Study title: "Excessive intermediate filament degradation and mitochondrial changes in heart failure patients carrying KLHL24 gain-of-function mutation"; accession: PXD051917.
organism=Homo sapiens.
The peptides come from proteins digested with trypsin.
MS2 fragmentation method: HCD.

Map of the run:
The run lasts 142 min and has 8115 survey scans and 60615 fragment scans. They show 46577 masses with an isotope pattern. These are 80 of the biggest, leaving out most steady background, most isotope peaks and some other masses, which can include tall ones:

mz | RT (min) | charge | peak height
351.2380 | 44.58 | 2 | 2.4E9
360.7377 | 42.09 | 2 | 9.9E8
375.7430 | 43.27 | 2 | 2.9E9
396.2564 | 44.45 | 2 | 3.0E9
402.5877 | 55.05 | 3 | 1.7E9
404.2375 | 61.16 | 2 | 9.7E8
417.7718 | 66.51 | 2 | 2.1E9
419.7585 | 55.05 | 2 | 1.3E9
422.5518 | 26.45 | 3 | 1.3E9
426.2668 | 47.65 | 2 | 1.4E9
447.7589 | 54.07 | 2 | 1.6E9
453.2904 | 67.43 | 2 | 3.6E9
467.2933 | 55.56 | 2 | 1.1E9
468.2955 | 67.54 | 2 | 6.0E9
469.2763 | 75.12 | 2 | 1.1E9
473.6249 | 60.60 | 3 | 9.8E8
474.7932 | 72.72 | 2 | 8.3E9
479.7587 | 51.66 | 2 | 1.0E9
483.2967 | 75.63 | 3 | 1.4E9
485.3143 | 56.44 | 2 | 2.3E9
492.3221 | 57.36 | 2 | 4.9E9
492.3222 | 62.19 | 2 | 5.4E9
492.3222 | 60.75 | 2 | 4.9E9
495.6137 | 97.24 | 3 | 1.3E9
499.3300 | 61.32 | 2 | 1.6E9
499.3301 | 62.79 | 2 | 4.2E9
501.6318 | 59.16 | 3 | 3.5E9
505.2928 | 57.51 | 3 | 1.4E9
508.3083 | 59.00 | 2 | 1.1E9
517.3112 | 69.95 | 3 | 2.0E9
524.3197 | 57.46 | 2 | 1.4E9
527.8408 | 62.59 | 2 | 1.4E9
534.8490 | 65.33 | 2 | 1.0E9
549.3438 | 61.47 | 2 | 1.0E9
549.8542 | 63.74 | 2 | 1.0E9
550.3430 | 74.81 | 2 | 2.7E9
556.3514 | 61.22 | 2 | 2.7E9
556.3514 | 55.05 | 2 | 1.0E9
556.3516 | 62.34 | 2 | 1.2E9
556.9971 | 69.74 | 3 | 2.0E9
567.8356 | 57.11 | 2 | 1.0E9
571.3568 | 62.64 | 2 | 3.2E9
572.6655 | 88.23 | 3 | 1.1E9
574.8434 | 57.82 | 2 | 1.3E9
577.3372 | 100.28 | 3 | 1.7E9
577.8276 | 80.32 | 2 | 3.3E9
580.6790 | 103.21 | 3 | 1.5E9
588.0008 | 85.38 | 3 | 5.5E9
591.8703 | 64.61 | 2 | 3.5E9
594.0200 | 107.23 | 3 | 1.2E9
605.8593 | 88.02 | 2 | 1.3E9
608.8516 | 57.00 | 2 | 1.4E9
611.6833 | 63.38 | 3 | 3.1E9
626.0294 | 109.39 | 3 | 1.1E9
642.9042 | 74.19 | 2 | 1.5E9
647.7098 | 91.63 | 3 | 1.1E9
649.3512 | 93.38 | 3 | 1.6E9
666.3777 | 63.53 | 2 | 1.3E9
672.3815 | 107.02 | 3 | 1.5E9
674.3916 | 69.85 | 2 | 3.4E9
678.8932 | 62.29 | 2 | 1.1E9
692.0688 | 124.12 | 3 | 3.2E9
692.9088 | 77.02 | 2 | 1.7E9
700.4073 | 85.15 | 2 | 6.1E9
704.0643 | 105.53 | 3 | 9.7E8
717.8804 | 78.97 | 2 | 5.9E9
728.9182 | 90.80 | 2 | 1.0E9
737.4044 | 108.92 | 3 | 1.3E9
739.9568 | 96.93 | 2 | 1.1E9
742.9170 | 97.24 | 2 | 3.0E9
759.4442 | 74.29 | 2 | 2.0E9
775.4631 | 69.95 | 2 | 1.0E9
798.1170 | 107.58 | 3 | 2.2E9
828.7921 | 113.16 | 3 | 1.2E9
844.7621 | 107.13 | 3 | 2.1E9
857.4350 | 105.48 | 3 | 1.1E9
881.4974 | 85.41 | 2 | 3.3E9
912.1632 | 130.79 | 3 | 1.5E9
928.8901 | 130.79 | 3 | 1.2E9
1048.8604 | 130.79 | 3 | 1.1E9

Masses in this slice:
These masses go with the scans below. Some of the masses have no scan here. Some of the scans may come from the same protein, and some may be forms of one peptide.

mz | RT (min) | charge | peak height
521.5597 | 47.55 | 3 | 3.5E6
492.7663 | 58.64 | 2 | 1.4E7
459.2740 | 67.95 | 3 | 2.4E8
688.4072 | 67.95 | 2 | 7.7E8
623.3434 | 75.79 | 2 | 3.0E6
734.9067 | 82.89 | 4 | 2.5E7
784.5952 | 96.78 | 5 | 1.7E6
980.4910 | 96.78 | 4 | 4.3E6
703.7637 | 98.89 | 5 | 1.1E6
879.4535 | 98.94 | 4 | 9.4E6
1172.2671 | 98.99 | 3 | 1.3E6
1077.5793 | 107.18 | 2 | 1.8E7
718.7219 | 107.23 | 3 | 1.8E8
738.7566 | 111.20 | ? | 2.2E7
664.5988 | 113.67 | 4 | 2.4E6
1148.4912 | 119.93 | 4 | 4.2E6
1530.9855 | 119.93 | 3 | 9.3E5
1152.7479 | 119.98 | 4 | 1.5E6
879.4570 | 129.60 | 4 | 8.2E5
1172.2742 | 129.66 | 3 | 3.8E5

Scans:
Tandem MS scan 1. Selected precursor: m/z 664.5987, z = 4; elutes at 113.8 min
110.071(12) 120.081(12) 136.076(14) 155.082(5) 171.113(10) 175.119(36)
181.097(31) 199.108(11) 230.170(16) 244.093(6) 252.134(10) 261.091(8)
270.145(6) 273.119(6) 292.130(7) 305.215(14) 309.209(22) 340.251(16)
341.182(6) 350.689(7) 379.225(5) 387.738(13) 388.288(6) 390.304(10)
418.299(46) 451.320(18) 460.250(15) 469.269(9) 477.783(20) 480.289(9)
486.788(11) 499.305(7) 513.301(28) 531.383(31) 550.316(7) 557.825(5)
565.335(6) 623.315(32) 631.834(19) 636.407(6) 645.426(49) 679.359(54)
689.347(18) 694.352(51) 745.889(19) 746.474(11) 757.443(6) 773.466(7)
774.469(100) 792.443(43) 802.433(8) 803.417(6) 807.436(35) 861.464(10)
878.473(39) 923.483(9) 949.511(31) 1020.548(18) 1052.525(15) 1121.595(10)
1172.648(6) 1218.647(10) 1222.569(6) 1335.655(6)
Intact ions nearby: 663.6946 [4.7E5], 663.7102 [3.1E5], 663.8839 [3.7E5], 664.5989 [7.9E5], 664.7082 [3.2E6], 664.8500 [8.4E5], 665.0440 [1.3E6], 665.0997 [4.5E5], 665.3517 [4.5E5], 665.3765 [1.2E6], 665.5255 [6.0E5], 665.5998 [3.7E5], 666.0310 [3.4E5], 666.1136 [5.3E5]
Ions assigned: 110.071 (imm(H)) | 305.215 (cleaved tag) | 451.320 (y1+) | 480.289 (y5++) | 550.316 (b3+) | 623.315 (y8-NH3++) | 631.834 (y8++) | 679.359 (b4+) | 689.347 (y9++) | 745.889 (y10++) | 792.443 (b5+) | 802.433 (y11++) | 923.483 (b6+) | 1052.525 (b7+)
Possible identities: {"[TMTpro]-TGSELMEILDGMDQSHRK[TMTpro]": 0.99}
Probably mixed in: [TMTpro]-IINEPTAAAIAYGLDR [z=3] - 175.119 (y1+) | 460.250 (y4+) | 531.383 (b2+) | 645.426 (b3+) | 694.352 (y6+) | 774.469 (b4+) | 807.436 (y7+) | 878.473 (y8+) | 949.511 (y9+) | 1020.548 (y10+) | 1121.595 (y11+) | 1218.647 (y12+)

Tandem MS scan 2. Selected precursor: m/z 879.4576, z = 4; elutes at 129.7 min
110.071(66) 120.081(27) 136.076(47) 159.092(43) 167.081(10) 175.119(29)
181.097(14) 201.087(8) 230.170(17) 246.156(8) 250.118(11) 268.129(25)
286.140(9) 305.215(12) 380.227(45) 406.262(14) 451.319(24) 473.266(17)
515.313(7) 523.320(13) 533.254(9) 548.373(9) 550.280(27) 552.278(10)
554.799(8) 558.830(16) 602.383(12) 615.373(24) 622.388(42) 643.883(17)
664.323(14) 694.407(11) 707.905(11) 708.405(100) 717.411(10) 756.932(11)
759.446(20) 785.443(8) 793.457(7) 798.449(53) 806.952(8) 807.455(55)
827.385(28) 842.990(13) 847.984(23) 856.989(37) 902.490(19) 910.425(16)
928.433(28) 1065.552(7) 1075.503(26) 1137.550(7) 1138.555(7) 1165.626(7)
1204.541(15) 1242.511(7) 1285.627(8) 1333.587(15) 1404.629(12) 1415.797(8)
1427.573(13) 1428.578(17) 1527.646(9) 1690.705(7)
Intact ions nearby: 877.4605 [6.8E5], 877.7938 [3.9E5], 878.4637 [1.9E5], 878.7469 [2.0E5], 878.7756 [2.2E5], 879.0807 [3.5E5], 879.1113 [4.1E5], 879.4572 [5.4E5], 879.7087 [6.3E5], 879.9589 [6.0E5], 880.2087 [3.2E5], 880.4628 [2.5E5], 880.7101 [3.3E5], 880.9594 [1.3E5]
Ions assigned: 120.081 (imm(F)) | 136.076 (imm(Y)) | 175.119 (y1+) | 201.087 (int AE) | 268.129 (int PST-H2O) | 286.140 (int PST) | 305.215 (cleaved tag) | 406.262 (a1+) | 515.313 (b3++) | 533.254 (y4-NH3+) | 550.280 (y4+) | 558.830 (b4++) | 615.373 (b5++) | 643.883 (b6++) | 664.323 (y5+) | 708.405 (b7++) | 756.932 (b8++) | 798.449 (b9-H2O++) | 807.455 (b9++) | 827.385 (y6+) | 847.984 (b10-H2O++) | 856.989 (b10++) | 910.425 (y7-H2O+) | 928.433 (y7+) | 1075.503 (y8+) | 1204.541 (y9+) | 1333.587 (y10+) | 1404.629 (y11+) | 1415.797 (b7+)
Possible identities: {"[TMTpro]-EK[TMTpro]YSIGEPTVPSTLAEEFTYNPFMR": 0.99}
Probably mixed in: [TMTpro]-TPVDGQYVWFNIGSVDTFER [z=3] - 552.278 (y4+) | 602.383 (b3+) | 717.411 (b4+) | 902.490 (b6+) | 1065.552 (b7+) | 1137.550 (y10+)

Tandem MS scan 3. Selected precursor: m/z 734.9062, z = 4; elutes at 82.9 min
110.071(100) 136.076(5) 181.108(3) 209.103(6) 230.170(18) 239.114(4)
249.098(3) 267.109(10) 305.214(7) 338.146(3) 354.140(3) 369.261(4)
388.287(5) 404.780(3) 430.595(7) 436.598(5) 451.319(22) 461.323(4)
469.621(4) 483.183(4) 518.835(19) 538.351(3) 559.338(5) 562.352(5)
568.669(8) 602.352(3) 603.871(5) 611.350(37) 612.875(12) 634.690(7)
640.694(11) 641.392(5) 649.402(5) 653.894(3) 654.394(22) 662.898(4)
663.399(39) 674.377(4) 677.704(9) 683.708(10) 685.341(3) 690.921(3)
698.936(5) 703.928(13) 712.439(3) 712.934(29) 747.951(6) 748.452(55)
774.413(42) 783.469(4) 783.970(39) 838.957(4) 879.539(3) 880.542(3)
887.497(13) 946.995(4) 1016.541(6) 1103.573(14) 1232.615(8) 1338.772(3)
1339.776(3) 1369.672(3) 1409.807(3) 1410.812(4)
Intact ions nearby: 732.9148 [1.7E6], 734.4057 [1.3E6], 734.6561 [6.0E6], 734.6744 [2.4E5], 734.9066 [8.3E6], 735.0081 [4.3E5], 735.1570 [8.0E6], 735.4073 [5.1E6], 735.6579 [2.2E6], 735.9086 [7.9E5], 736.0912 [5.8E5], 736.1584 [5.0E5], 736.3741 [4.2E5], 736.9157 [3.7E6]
Ions assigned: 110.071 (imm(H)) | 136.076 (imm(Y)) | 181.108 (int AH-CO) | 209.103 (int AH) | 239.114 (int HE-CO) | 249.098 (int HE-H2O) | 267.109 (int HE) | 305.214 (cleaved tag) | 338.146 (int AHE) | 354.140 (int HES) | 369.261 (b1++) | 404.780 (b2++) | 451.319 (y1+) | 461.323 (b3++) | 483.183 (int HESE) | 518.835 (b4++) | 562.352 (b5++) | 568.669 (b11+++) | 603.871 (b6-H2O++) | 611.350 (y2+) | 612.875 (b6++) | 640.694 (b13+++) | 654.394 (b7-H2O++) | 663.399 (b7++) | 683.708 (b14+++) | 685.341 (y8++) | 703.928 (b8-H2O++) | 712.934 (b8++) | 748.452 (b9++) | 774.413 (y3+) | 783.970 (b10++) | 887.497 (y4+) | 1016.541 (y5+) | 1103.573 (y6+) | 1232.615 (y7+) | 1369.672 (y8+)
Possible identities: {"[TMTpro]-K[TMTpro]ALDSTTVAAHESEIYC[Carbamidomethyl]K[TMTpro] selected as M+1": 0.99}

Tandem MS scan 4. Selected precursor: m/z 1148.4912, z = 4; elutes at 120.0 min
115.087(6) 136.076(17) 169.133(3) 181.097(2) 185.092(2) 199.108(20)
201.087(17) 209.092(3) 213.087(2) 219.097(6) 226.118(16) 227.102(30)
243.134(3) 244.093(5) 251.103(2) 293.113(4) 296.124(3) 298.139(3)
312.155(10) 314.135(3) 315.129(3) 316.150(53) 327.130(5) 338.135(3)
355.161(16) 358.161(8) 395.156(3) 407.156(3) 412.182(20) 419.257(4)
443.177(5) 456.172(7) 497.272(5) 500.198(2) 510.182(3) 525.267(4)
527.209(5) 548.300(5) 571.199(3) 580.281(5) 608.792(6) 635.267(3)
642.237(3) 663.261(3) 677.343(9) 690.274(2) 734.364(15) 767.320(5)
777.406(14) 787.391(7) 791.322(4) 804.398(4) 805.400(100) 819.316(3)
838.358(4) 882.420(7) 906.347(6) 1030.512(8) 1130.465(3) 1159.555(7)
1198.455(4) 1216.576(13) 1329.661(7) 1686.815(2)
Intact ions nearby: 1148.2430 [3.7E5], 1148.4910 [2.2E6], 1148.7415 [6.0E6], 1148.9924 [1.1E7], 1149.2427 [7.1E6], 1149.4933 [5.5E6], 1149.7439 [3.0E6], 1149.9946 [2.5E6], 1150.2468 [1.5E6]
Ions assigned: 136.076 (imm(Y)) | 185.092 (int PS) | 199.108 (int EP-CO) | 201.087 (y2-H2O+) | 209.092 (int EP-H2O) | 213.087 (int DP) | 219.097 (y2+) | 226.118 (int PQ) | 227.102 (int EP) | 243.134 (int LE) | 244.093 (int NE) | 293.113 (int YE) | 296.124 (int PSE-H2O) | 298.139 (y3-H2O+) | 312.155 (int PVD) | 314.135 (int PSE) | 315.129 (int QEG) | 316.150 (y3+) | 327.130 (int PDN) | 355.161 (int PQE) | 358.161 (int LED) | 407.156 (int YQD) | 412.182 (int PQEG) | 419.257 (b1+) | 443.177 (int PSEE) | 456.172 (int PDNE) | 500.198 (int PSEEG) | 525.267 (int PQEGI) | 527.209 (int PDNEA) | 548.300 (b2+) | 663.261 (int PSEEGY) | 677.343 (b3+) | 690.274 (int PDNEAY) | 734.364 (b4+) | 777.406 (a5+) | 787.391 (b5-H2O+) | 805.400 (b5+) | 1030.512 (b7+) | 1159.555 (b8+) | 1216.576 (b9+) | 1329.661 (b10+) | 1686.815 (b13+)
Possible identities: {"[TMTpro]-NEEGAPQEGILEDMPVDPDNEAYEMPSEEGYQDYEPEA": 0.90}

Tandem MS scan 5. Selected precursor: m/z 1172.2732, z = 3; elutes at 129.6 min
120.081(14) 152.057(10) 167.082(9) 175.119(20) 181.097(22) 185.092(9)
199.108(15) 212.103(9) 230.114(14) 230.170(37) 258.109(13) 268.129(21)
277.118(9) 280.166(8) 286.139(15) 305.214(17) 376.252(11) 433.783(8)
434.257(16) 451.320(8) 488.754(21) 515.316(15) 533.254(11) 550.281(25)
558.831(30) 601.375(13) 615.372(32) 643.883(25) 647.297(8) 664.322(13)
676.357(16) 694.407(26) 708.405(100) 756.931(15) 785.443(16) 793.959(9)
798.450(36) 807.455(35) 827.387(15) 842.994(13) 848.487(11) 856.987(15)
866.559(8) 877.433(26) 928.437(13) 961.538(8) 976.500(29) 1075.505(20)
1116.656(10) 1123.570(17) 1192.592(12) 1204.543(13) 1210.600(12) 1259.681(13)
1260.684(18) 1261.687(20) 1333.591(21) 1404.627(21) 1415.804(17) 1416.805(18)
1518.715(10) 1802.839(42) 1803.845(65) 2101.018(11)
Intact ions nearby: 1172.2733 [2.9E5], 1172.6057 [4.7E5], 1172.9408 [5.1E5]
Same neutral mass as scan 2, at another charge and at about the same time. Shared peaks include scan 2's y4+, y5+, y6+, y7+, y8+, y9+, y10+ and y11+.
Ions assigned: 120.081 (imm(F)) | 167.082 (int PS-H2O) | 175.119 (y1+) | 181.097 (int PT-H2O) | 185.092 (int PS) | 199.108 (int PT) | 212.103 (int NP) | 268.129 (int PST-H2O) | 277.118 (int EF) | 286.139 (int PST) | 305.214 (cleaved tag) | 433.783 (b2++) | 434.257 (b1+) | 515.316 (b3++) | 533.254 (y4-NH3+) | 550.281 (y4+) | 558.831 (b4++) | 615.372 (b5++) | 643.883 (b6++) | 647.297 (y5-NH3+) | 664.322 (y5+) | 708.405 (b7++) | 756.931 (b8++) | 798.450 (b9-H2O++) | 807.455 (b9++) | 827.387 (y6+) | 856.987 (b10++) | 866.559 (b2+) | 928.437 (y7+) | 1075.505 (y8+) | 1116.656 (b4+) | 1204.543 (y9+) | 1333.591 (y10+) | 1404.627 (y11+) | 1415.804 (b7+) | 1416.805 (b7+ 13C) | 1802.839 (y15+) | 1803.845 (y15+ 13C)
Possible identities: {"[TMTpro]-EK[TMTpro]YSIGEPTVPSTLAEEFTYNPFMR": 0.99}

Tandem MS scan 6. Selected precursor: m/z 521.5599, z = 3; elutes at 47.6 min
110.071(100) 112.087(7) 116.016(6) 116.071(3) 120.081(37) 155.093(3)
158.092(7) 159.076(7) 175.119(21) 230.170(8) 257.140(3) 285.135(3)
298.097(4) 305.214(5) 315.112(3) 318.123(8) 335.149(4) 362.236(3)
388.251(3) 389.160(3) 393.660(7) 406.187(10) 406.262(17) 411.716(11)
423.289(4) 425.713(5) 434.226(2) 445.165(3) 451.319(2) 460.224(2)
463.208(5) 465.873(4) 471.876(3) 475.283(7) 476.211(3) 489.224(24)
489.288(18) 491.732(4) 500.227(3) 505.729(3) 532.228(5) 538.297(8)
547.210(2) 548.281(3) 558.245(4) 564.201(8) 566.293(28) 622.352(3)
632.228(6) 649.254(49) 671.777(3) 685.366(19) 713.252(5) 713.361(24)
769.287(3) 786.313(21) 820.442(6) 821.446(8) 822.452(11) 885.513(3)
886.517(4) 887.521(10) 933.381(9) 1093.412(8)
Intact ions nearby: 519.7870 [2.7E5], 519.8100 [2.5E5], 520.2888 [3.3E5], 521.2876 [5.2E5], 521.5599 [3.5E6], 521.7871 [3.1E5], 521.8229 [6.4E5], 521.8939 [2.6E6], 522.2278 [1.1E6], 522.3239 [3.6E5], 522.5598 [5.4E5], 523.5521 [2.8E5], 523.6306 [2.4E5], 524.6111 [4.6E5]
Ions assigned: 110.071 (imm(H)) | 112.087 (imm(R-NH3)) | 120.081 (imm(F)) | 158.092 (y1-NH3+) | 175.119 (y1+) | 257.140 (int FH-CO) | 285.135 (int FH) | 298.097 (int HC[Carbamidomethyl]) | 305.214 (cleaved tag) | 318.123 (y2-NH3+) | 335.149 (y2+) | 389.160 (y3-NH3+) | 406.187 (y3+) | 406.262 (b1+) | 425.713 (b4++) | 445.165 (int C[Carbamidomethyl]FH) | 489.224 (y4-CH4SO+) | 500.227 (prec-CH4SO+++) | 505.729 (b5++) | 538.297 (a2+) | 548.281 (b2-H2O+) | 566.293 (b2+) | 649.254 (y5-CH4SO+) | 685.366 (a3+) | 713.252 (y5+) | 713.361 (b3+) | 786.313 (y6-CH4SO+) | 933.381 (y7-CH4SO+) | 1093.412 (y8-CH4SO+)
Possible identities: {"[TMTpro]-TC[Carbamidomethyl]FHC[Carbamidomethyl]M[Oxidation]AC[Carbamidomethyl]R": 0.99}

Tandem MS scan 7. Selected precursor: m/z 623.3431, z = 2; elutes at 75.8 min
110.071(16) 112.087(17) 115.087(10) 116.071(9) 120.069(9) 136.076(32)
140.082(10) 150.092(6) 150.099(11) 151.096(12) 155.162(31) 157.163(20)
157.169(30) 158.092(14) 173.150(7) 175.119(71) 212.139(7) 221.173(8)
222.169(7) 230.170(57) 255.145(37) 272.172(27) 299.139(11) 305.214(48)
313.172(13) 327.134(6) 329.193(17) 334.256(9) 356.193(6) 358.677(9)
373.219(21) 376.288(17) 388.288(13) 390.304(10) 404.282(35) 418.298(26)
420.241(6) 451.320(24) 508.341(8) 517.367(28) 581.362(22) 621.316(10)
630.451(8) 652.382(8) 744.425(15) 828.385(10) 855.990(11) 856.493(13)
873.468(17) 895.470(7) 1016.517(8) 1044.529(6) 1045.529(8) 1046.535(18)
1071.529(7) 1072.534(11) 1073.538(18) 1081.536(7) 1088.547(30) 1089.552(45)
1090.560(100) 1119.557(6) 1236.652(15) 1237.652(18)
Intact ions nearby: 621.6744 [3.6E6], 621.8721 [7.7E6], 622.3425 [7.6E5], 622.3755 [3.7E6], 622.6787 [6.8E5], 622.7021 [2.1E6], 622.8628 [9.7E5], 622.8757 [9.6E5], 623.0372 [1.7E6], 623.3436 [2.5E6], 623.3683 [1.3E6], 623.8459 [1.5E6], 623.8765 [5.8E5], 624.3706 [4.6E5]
Ions assigned: 112.087 (imm(R-NH3)) | 136.076 (imm(Y)) | 158.092 (y1-NH3+) | 175.119 (y1+) | 255.145 (y2-NH3+) | 272.172 (y2+) | 305.214 (cleaved tag) | 356.193 (y3-NH3+) | 373.219 (y3+) | 390.304 (a1+) | 418.298 (b1+) | 581.362 (b2+) | 744.425 (b3+) | 828.385 (y6+) | 873.468 (b4+)
Possible identities: {"[TMTpro]-LYYETPR": 0.98}

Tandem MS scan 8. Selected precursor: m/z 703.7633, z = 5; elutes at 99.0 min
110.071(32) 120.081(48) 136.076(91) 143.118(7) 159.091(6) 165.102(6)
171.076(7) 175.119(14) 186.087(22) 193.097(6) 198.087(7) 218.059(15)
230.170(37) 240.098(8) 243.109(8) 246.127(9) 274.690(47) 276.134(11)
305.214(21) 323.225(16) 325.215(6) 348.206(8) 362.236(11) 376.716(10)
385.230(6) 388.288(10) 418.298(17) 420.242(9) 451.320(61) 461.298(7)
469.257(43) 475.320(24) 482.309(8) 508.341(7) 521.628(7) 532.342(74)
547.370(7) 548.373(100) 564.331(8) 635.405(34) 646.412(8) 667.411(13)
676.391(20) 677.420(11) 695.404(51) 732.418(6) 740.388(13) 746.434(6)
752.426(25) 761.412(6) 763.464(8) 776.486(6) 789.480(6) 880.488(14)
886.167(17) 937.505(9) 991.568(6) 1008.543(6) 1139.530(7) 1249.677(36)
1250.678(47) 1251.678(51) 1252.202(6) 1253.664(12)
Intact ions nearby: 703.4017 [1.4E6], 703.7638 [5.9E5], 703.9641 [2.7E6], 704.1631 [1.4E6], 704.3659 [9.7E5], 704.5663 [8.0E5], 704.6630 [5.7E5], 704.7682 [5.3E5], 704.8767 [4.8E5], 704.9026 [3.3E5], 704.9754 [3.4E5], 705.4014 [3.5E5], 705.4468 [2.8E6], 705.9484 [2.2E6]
Ions assigned: 110.071 (imm(H)) | 120.081 (imm(F)) | 136.076 (imm(Y)) | 186.087 (int GQ) | 218.059 (int GC[Carbamidomethyl]) | 243.109 (int GQG) | 274.690 (y2++) | 276.134 (int QF) | 305.214 (cleaved tag) | 362.236 (b1+) | 451.320 (y1+) | 475.320 (b2+) | 532.342 (b3+) | 548.373 (y2+) | 635.405 (y3+) | 667.411 (a4+) | 695.404 (b4+) | 746.434 (y4-NH3+) | 752.426 (b5+) | 763.464 (y4+) | 880.488 (b6+) | 937.505 (b7+) | 1008.543 (b8+)
Possible identities: {"[TMTpro]-GIGYGQGAGC[Carbamidomethyl]LSTDTGEHLGLQFQQSPK[TMTpro]": 0.90}

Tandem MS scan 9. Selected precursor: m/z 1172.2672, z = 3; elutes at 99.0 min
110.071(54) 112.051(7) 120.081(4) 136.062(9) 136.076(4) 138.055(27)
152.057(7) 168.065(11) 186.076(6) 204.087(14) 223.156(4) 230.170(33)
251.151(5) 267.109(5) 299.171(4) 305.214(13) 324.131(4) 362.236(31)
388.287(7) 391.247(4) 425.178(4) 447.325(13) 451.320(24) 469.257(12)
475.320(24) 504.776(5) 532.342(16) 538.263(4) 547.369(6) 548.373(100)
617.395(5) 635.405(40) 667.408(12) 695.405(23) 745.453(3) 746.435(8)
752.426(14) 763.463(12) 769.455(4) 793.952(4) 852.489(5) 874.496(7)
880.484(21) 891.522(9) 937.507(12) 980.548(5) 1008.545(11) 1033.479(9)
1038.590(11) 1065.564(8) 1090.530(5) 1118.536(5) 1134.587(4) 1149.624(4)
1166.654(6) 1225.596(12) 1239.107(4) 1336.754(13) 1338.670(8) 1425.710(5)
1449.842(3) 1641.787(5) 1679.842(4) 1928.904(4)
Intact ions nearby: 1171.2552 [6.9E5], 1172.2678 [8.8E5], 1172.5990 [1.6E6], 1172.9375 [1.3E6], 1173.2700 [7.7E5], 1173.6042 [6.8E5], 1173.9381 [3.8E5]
The same neutral mass as scan 8, in a different charge state and at about the same time. The peaks in common include that scan's b5+, b6+, b7+, b8+, y1+, y2+, y3+ and y4+.
Ions assigned: 110.071 (imm(H)) | 120.081 (imm(F)) | 136.076 (imm(Y)) | 223.156 (int HL-CO) | 251.151 (int HL) | 267.109 (int EH) | 299.171 (int GLQ) | 305.214 (cleaved tag) | 324.131 (int GEH) | 362.236 (b1+) | 425.178 (int TGEH) | 447.325 (a2+) | 451.320 (y1+) | 475.320 (b2+) | 532.342 (b3+) | 548.373 (y2+) | 617.395 (y3-H2O+) | 635.405 (y3+) | 667.408 (a4+) | 695.405 (b4+) | 745.453 (y4-H2O+) | 746.435 (y4-NH3+) | 752.426 (b5+) | 763.463 (y4+) | 793.952 (y11++) | 852.489 (a6+) | 874.496 (y5-NH3+) | 880.484 (b6+) | 891.522 (y5+) | 937.507 (b7+) | 980.548 (a8+) | 1008.545 (b8+) | 1033.479 (b18++) | 1038.590 (y6+) | 1065.564 (b9+) | 1118.536 (b20++) | 1149.624 (y7-NH3+) | 1166.654 (y7+) | 1225.596 (b10+) | 1239.107 (b22++) | 1336.754 (y9+) | 1338.670 (b11+) | 1425.710 (b12+) | 1449.842 (y10+) | 1641.787 (b14+) | 1928.904 (b17+)
Possible identities: {"[TMTpro]-GIGYGQGAGC[Carbamidomethyl]LSTDTGEHLGLQFQQSPK[TMTpro]": 0.99}

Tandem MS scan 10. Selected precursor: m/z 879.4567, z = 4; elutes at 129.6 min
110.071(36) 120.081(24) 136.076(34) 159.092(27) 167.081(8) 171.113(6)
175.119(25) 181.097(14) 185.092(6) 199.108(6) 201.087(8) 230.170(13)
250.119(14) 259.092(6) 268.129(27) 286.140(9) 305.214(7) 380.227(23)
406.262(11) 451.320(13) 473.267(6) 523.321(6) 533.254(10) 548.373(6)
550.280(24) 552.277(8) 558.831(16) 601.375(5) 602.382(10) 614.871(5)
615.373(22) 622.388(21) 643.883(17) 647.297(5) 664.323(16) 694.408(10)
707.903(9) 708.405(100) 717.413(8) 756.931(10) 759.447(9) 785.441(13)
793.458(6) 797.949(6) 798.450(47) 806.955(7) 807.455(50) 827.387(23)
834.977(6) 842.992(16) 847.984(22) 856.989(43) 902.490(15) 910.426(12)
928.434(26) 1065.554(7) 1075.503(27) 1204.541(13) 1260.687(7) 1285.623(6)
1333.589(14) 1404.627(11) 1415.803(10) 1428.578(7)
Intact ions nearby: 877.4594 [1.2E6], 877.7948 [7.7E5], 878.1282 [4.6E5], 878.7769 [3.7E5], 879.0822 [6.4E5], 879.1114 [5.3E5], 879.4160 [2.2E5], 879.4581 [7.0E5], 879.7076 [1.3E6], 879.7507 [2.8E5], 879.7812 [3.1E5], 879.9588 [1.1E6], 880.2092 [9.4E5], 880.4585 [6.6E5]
Same neutral mass as scan 5, at another charge and at about the same time. Shared peaks include that scan's y4+, y5+, y6+, y7+, y8+, y9+, y10+ and y11+.
Ions assigned: 120.081 (imm(F)) | 136.076 (imm(Y)) | 167.081 (int PS-H2O) | 171.113 (int IG) | 175.119 (y1+) | 181.097 (int PT-H2O) | 185.092 (int PS) | 199.108 (int PT) | 201.087 (int AE) | 259.092 (int EE) | 268.129 (int PST-H2O) | 286.140 (int PST) | 305.214 (cleaved tag) | 406.262 (a1+) | 533.254 (y4-NH3+) | 550.280 (y4+) | 558.831 (b4++) | 615.373 (b5++) | 643.883 (b6++) | 647.297 (y5-NH3+) | 664.323 (y5+) | 708.405 (b7++) | 756.931 (b8++) | 798.450 (b9-H2O++) | 807.455 (b9++) | 827.387 (y6+) | 847.984 (b10-H2O++) | 856.989 (b10++) | 910.426 (y7-H2O+) | 928.434 (y7+) | 1075.503 (y8+) | 1204.541 (y9+) | 1333.589 (y10+) | 1404.627 (y11+) | 1415.803 (b7+)
Possible identities: {"[TMTpro]-EK[TMTpro]YSIGEPTVPSTLAEEFTYNPFMR": 0.99}
Probably mixed in: [TMTpro]-TPVDGQYVWFNIGSVDTFER [z=3] - 552.277 (y4+) | 602.382 (b3+) | 717.413 (b4+) | 902.490 (b6+) | 1065.554 (b7+)

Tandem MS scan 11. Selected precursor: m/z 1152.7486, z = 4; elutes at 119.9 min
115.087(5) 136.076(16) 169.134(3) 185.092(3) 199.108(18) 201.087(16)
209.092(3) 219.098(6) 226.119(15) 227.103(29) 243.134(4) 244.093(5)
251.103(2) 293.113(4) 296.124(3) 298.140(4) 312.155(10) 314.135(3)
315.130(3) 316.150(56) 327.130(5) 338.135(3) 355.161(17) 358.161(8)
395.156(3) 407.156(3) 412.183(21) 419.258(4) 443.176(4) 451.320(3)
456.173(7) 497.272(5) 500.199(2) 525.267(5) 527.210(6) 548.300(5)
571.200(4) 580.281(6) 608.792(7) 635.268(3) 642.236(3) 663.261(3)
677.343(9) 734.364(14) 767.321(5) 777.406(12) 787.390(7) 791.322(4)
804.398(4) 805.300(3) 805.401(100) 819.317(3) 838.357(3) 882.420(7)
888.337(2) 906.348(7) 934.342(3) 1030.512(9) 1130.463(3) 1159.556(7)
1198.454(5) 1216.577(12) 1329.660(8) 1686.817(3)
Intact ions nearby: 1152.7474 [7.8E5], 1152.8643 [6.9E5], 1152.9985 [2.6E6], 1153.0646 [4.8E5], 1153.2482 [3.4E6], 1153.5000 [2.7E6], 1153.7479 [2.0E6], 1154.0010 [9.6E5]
Ions assigned: 136.076 (imm(Y)) | 185.092 (int PS) | 199.108 (int EP-CO) | 201.087 (y2-H2O+) | 209.092 (int EP-H2O) | 219.098 (y2+) | 226.119 (int PQ) | 227.103 (int EP) | 243.134 (int LE) | 244.093 (int NE) | 293.113 (int YE) | 296.124 (int PSE-H2O) | 298.140 (y3-H2O+) | 312.155 (int PVD) | 314.135 (int PSE) | 315.130 (int QEG) | 316.150 (y3+) | 327.130 (int PDN) | 355.161 (int PQE) | 358.161 (int LED) | 407.156 (int YQD) | 412.183 (int PQEG) | 419.258 (b1+) | 443.176 (int PSEE) | 456.173 (int PDNE) | 500.199 (int PSEEG) | 525.267 (int PQEGI) | 527.210 (int PDNEA) | 548.300 (b2+) | 663.261 (int PSEEGY) | 677.343 (b3+) | 734.364 (b4+) | 777.406 (a5+) | 787.390 (b5-H2O+) | 805.401 (b5+) | 1030.512 (b7+) | 1159.556 (b8+) | 1216.577 (b9+) | 1329.660 (b10+) | 1686.817 (b13+)
Possible identities: {"[TMTpro]-NEEGAPQEGILEDM[Oxidation]PVDPDNEAYEMPSEEGYQDYEPEA selected as M+1": 0.25, "[TMTpro]-NEEGAPQEGILEDMPVDPDNEAYEM[Oxidation]PSEEGYQDYEPEA selected as M+1": 0.25, "[TMTpro]-NEEGAPQEGILEDMPVDPDNEAYEMP[Oxidation]SEEGYQDYEPEA selected as M+1": 0.10, "[TMTpro]-NEEGAPQEGILEDMP[Oxidation]VDPDNEAYEMPSEEGYQDYEPEA selected as M+1": 0.10, "other": 0.30}
Positional isomers that this scan does not fully resolve.

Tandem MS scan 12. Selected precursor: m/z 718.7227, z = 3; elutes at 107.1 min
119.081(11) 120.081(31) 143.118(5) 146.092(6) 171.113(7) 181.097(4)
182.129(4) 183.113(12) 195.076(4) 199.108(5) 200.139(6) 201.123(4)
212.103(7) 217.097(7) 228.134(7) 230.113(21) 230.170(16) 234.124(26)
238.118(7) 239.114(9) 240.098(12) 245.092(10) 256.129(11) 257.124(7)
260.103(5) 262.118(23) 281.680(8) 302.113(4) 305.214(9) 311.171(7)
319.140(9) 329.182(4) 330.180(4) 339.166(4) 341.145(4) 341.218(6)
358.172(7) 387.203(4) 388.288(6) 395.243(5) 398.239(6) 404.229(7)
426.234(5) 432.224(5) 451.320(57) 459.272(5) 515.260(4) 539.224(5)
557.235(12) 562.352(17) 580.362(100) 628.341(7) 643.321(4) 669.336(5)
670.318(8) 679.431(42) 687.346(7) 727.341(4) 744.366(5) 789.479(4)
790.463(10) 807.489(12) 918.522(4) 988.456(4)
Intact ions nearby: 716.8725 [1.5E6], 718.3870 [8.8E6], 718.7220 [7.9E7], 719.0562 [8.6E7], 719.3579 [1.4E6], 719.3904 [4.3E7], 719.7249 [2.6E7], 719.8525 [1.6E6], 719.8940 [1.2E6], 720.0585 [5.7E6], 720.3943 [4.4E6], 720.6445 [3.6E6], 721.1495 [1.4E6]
Ions assigned: 120.081 (imm(F)) | 143.118 (int GI-CO) | 171.113 (int GI) | 181.097 (int PT-H2O) | 199.108 (int PT) | 200.139 (int QV-CO) | 212.103 (int TQ-H2O) | 228.134 (int QV) | 230.113 (int TQ) | 234.124 (a2+) | 238.118 (int GPT-H2O) | 245.092 (b2-NH3+) | 256.129 (int GPT) | 257.124 (int QQ) | 262.118 (b2+) | 281.680 (y2-H2O++) | 302.113 (b3-NH3+) | 305.214 (cleaved tag) | 319.140 (b3+) | 329.182 (int TGIG) | 358.172 (int TQQ) | 395.243 (y4-H2O++) | 426.234 (int PTGIG) | 451.320 (y1+) | 459.272 (y5-H2O++) | 557.235 (b6-NH3+) | 562.352 (y2-H2O+) | 580.362 (y2+) | 669.336 (b7-H2O+) | 670.318 (b7-NH3+) | 679.431 (y3+) | 687.346 (b7+) | 727.341 (b8-NH3+) | 744.366 (b8+) | 789.479 (y4-H2O+) | 790.463 (y4-NH3+) | 807.489 (y4+) | 988.456 (b11-NH3+)
Possible identities: {"NFGPTGIGFGGLTQQVEK[TMTpro]": 0.90}

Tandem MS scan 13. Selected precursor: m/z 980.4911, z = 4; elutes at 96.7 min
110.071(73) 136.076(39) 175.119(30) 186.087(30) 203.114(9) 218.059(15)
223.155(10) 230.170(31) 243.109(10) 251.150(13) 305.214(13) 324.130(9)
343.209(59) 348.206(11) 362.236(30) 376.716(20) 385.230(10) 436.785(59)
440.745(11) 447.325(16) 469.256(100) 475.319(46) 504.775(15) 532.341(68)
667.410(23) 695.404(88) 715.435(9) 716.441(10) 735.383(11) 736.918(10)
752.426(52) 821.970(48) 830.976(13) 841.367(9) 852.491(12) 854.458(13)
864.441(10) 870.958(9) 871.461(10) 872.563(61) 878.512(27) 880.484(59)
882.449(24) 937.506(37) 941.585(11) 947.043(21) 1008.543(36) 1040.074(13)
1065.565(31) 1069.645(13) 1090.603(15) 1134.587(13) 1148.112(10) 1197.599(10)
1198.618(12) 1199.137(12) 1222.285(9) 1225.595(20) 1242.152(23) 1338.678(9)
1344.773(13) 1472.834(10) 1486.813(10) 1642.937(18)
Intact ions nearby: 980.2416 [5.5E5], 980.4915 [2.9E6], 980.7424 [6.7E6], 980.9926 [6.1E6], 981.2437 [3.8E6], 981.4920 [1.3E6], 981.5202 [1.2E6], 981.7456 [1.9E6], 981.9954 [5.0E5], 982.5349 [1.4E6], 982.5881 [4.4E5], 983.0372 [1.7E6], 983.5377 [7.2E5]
Relative to scan 8, this peptide measures about 404.16 Da heavier. The peaks in common include that scan's b1+, b2+, b3+, b4+, b5+, b6+, b7+ and b8+.
Ions assigned: 110.071 (imm(H)) | 136.076 (imm(Y)) | 175.119 (y1+) | 186.087 (int GQ) | 218.059 (int GC[Carbamidomethyl]) | 223.155 (int HL-CO) | 243.109 (int GQG) | 251.150 (int HL) | 305.214 (cleaved tag) | 324.130 (int GEH) | 343.209 (y3+) | 362.236 (b1+) | 436.785 (y5++) | 447.325 (a2+) | 475.319 (b2+) | 532.341 (b3+) | 667.410 (a4+) | 695.404 (b4+) | 736.918 (y10-H3PO4++) | 752.426 (b5+) | 821.970 (y12-H3PO4++) | 852.491 (a6+) | 870.958 (y12++) | 871.461 (y12++ 13C) | 872.563 (y5+) | 878.512 (y13-H3PO4++) | 880.484 (b6+) | 937.506 (b7+) | 941.585 (y6-H3PO4+) | 947.043 (y14-H3PO4++) | 1008.543 (b8+) | 1040.074 (y16-H3PO4++) | 1065.565 (b9+) | 1069.645 (y7-H3PO4+) | 1090.603 (y17-H3PO4++) | 1148.112 (y18-H3PO4++) | 1197.599 (a10+) | 1225.595 (b10+) | 1242.152 (y20-H3PO4++) | 1338.678 (b11+) | 1344.773 (y9-H3PO4+) | 1472.834 (y10-H3PO4+) | 1642.937 (y12-H3PO4+)
Possible identities: {"[TMTpro]-GIGYGQGAGC[Carbamidomethyl]LSTDTGEHLGLQFQQS[Phospho]PK[TMTpro]PAR": 0.98}

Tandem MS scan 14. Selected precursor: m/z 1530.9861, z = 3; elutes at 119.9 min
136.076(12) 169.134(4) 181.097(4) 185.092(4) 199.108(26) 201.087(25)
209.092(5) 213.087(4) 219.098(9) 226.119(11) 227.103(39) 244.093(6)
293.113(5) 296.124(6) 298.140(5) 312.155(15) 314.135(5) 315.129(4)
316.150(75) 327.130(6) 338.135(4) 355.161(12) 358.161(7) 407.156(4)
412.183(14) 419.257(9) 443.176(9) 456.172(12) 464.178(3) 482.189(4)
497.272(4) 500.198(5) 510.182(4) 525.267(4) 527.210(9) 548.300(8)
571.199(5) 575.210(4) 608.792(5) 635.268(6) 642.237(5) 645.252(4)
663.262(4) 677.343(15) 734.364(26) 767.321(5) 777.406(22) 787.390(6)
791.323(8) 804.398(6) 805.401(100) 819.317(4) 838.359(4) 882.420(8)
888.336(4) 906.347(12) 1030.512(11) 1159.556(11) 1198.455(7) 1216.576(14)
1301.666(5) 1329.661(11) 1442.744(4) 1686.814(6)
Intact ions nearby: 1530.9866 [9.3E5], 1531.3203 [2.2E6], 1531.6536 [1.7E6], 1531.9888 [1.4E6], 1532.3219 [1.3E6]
Same neutral mass as scan 4, in a different charge state and at about the same time. The peaks in common include scan 4's b5+, b7+, b8+, b9+, b10+, b13+, y2+ and y3+.
Ions assigned: 136.076 (imm(Y)) | 185.092 (int PS) | 199.108 (int EP-CO) | 201.087 (y2-H2O+) | 209.092 (int EP-H2O) | 213.087 (int DP) | 219.098 (y2+) | 226.119 (int PQ) | 227.103 (int EP) | 244.093 (int NE) | 293.113 (int YE) | 296.124 (int PSE-H2O) | 298.140 (y3-H2O+) | 312.155 (int PVD) | 314.135 (int PSE) | 315.129 (int QEG) | 316.150 (y3+) | 327.130 (int PDN) | 355.161 (int PQE) | 358.161 (int LED) | 407.156 (int YQD) | 412.183 (int PQEG) | 419.257 (b1+) | 443.176 (int PSEE) | 456.172 (int PDNE) | 464.178 (int GYQD) | 500.198 (int PSEEG) | 525.267 (int PQEGI) | 527.210 (int PDNEA) | 548.300 (b2+) | 663.262 (int PSEEGY) | 677.343 (b3+) | 734.364 (b4+) | 777.406 (a5+) | 787.390 (b5-H2O+) | 805.401 (b5+) | 1030.512 (b7+) | 1159.556 (b8+) | 1216.576 (b9+) | 1301.666 (a10+) | 1329.661 (b10+) | 1442.744 (b11+) | 1686.814 (b13+)
Possible identities: {"[TMTpro]-NEEGAPQEGILEDMPVDPDNEAYEMPSEEGYQDYEPEA": 0.90}

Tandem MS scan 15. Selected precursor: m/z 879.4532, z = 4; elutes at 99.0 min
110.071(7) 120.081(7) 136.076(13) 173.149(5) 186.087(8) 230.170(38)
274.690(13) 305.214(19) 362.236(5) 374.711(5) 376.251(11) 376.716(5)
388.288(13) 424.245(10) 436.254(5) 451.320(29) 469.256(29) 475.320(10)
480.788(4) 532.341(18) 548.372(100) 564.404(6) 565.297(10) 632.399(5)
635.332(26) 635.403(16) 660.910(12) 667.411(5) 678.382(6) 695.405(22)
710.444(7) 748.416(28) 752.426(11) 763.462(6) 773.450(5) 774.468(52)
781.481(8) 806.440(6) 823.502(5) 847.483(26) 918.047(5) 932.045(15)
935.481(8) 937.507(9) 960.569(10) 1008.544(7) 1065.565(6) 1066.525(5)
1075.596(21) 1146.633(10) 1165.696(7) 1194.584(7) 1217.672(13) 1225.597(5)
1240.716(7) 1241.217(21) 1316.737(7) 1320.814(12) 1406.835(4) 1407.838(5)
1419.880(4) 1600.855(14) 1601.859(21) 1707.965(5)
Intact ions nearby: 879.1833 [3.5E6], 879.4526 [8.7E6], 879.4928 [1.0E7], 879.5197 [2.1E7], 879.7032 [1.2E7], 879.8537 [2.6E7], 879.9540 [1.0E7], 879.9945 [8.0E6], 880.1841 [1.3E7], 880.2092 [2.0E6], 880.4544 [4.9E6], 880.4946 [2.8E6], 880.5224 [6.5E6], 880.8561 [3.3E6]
The same neutral mass as scan 8, at another charge and at about the same time. The peaks in common include scan 8's b5+, b7+, b8+, y1+, y2+, y2++, y3+ and y4+.
Ions assigned: 110.071 (imm(H)) | 120.081 (imm(F)) | 136.076 (imm(Y)) | 186.087 (int GAG) | 274.690 (y2++) | 305.214 (cleaved tag) | 362.236 (b1+) | 451.320 (y1+) | 475.320 (b2+) | 532.341 (b3+) | 548.372 (y2+) | 635.403 (y3+) | 667.411 (a4+) | 695.405 (b4+) | 752.426 (b5+) | 763.462 (y4+) | 937.507 (b7+) | 1008.544 (b8+) | 1065.565 (b9+) | 1225.597 (b10+)
Possible identities: {"[TMTpro]-GIGYGQGAGC[Carbamidomethyl]LSTDTGEHLGLQFQQSPK[TMTpro]": 0.90}

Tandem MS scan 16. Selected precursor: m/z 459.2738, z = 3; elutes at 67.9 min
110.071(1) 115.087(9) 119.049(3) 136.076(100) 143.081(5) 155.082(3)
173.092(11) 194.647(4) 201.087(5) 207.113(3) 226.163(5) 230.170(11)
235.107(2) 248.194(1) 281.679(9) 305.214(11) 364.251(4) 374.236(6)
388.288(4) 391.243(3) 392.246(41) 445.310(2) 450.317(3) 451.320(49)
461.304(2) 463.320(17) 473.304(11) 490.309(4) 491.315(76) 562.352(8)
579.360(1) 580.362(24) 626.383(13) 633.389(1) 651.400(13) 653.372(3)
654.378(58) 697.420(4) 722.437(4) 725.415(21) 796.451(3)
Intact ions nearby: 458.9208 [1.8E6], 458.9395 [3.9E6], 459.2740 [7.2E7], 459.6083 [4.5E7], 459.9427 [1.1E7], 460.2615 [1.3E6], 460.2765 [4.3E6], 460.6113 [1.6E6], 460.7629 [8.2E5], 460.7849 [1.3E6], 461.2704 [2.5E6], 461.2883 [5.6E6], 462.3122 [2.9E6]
Ions assigned: 115.087 (int AA-CO) | 136.076 (imm(Y)) | 143.081 (int AA) | 173.092 (int AE-CO) | 201.087 (int AE) | 207.113 (int YA-CO) | 226.163 (y1++) | 235.107 (int YA) | 281.679 (y2-H2O++) | 305.214 (cleaved tag) | 364.251 (a1+) | 392.246 (b1+) | 451.320 (y1+) | 463.320 (a2+) | 473.304 (b2-H2O+) | 491.315 (b2+) | 562.352 (y2-H2O+) | 580.362 (y2+) | 626.383 (a3+) | 633.389 (y3-H2O+) | 651.400 (y3+) | 654.378 (b3+) | 697.420 (a4+) | 722.437 (y4+) | 725.415 (b4+) | 796.451 (b5+)
Possible identities: {"[TMTpro]-SVYAAEK[TMTpro]": 0.99}

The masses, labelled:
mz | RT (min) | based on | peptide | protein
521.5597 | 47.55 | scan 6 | [TMTpro]-TC[Carbamidomethyl]FHC[Carbamidomethyl]M[Oxidation]AC[Carbamidomethyl]R | CSRP3
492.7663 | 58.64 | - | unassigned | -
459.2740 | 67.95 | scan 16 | [TMTpro]-SVYAAEK[TMTpro] | CSRP3 (or a close relative)
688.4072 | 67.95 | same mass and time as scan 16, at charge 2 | [TMTpro]-SVYAAEK[TMTpro] | CSRP3 (or a close relative)
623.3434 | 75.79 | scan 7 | [TMTpro]-LYYETPR | ZFTRAF1
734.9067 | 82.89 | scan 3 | [TMTpro]-K[TMTpro]ALDSTTVAAHESEIYC[Carbamidomethyl]K[TMTpro] selected as M+1 | CSRP3
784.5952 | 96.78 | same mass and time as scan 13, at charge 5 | [TMTpro]-GIGYGQGAGC[Carbamidomethyl]LSTDTGEHLGLQFQQS[Phospho]PK[TMTpro]PAR | CSRP3
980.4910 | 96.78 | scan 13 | [TMTpro]-GIGYGQGAGC[Carbamidomethyl]LSTDTGEHLGLQFQQS[Phospho]PK[TMTpro]PAR | CSRP3
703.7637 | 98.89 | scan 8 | [TMTpro]-GIGYGQGAGC[Carbamidomethyl]LSTDTGEHLGLQFQQSPK[TMTpro] | CSRP3
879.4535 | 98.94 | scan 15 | [TMTpro]-GIGYGQGAGC[Carbamidomethyl]LSTDTGEHLGLQFQQSPK[TMTpro] | CSRP3
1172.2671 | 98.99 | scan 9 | [TMTpro]-GIGYGQGAGC[Carbamidomethyl]LSTDTGEHLGLQFQQSPK[TMTpro] | CSRP3
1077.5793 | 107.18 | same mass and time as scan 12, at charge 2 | NFGPTGIGFGGLTQQVEK[TMTpro] | CSRP3
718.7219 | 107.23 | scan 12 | NFGPTGIGFGGLTQQVEK[TMTpro] | CSRP3
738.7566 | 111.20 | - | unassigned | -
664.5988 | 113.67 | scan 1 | [TMTpro]-TGSELMEILDGMDQSHRK[TMTpro] | ZFTRAF1
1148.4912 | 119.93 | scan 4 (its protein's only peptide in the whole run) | [TMTpro]-NEEGAPQEGILEDMPVDPDNEAYEMPSEEGYQDYEPEA | SNCA (rests on one peptide)
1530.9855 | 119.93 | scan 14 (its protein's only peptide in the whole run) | [TMTpro]-NEEGAPQEGILEDMPVDPDNEAYEMPSEEGYQDYEPEA | SNCA (rests on one peptide)
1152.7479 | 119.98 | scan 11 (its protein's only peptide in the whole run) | [TMTpro]-NEEGAPQEGILEDM[Oxidation]PVDPDNEAYEMPSEEGYQDYEPEA selected as M+1 (only a guess) | SNCA, if the peptide is right (rests on one peptide)
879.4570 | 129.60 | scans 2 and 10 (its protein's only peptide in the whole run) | [TMTpro]-EK[TMTpro]YSIGEPTVPSTLAEEFTYNPFMR | HAGH (rests on one peptide)
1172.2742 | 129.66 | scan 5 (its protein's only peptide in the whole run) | [TMTpro]-EK[TMTpro]YSIGEPTVPSTLAEEFTYNPFMR | HAGH (rests on one peptide)

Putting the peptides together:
- Scans 1 and 7: 2 peptides of Zinc finger TRAF-type-containing protein 1 (ZFTRAF1, P0DTL6). These scans cover residues 237-254 and 290-296 of its 404 residues.
- Scans 3, 6, 8, 9, 12, 13, 15 and 16: 6 peptides of Cysteine and glycine-rich protein 3 (CSRP3, P50461). These scans cover residues 33-59, 70-100, 126-132 and 175-192 of its 194 residues. 1 of the peptides could also come from a close relative.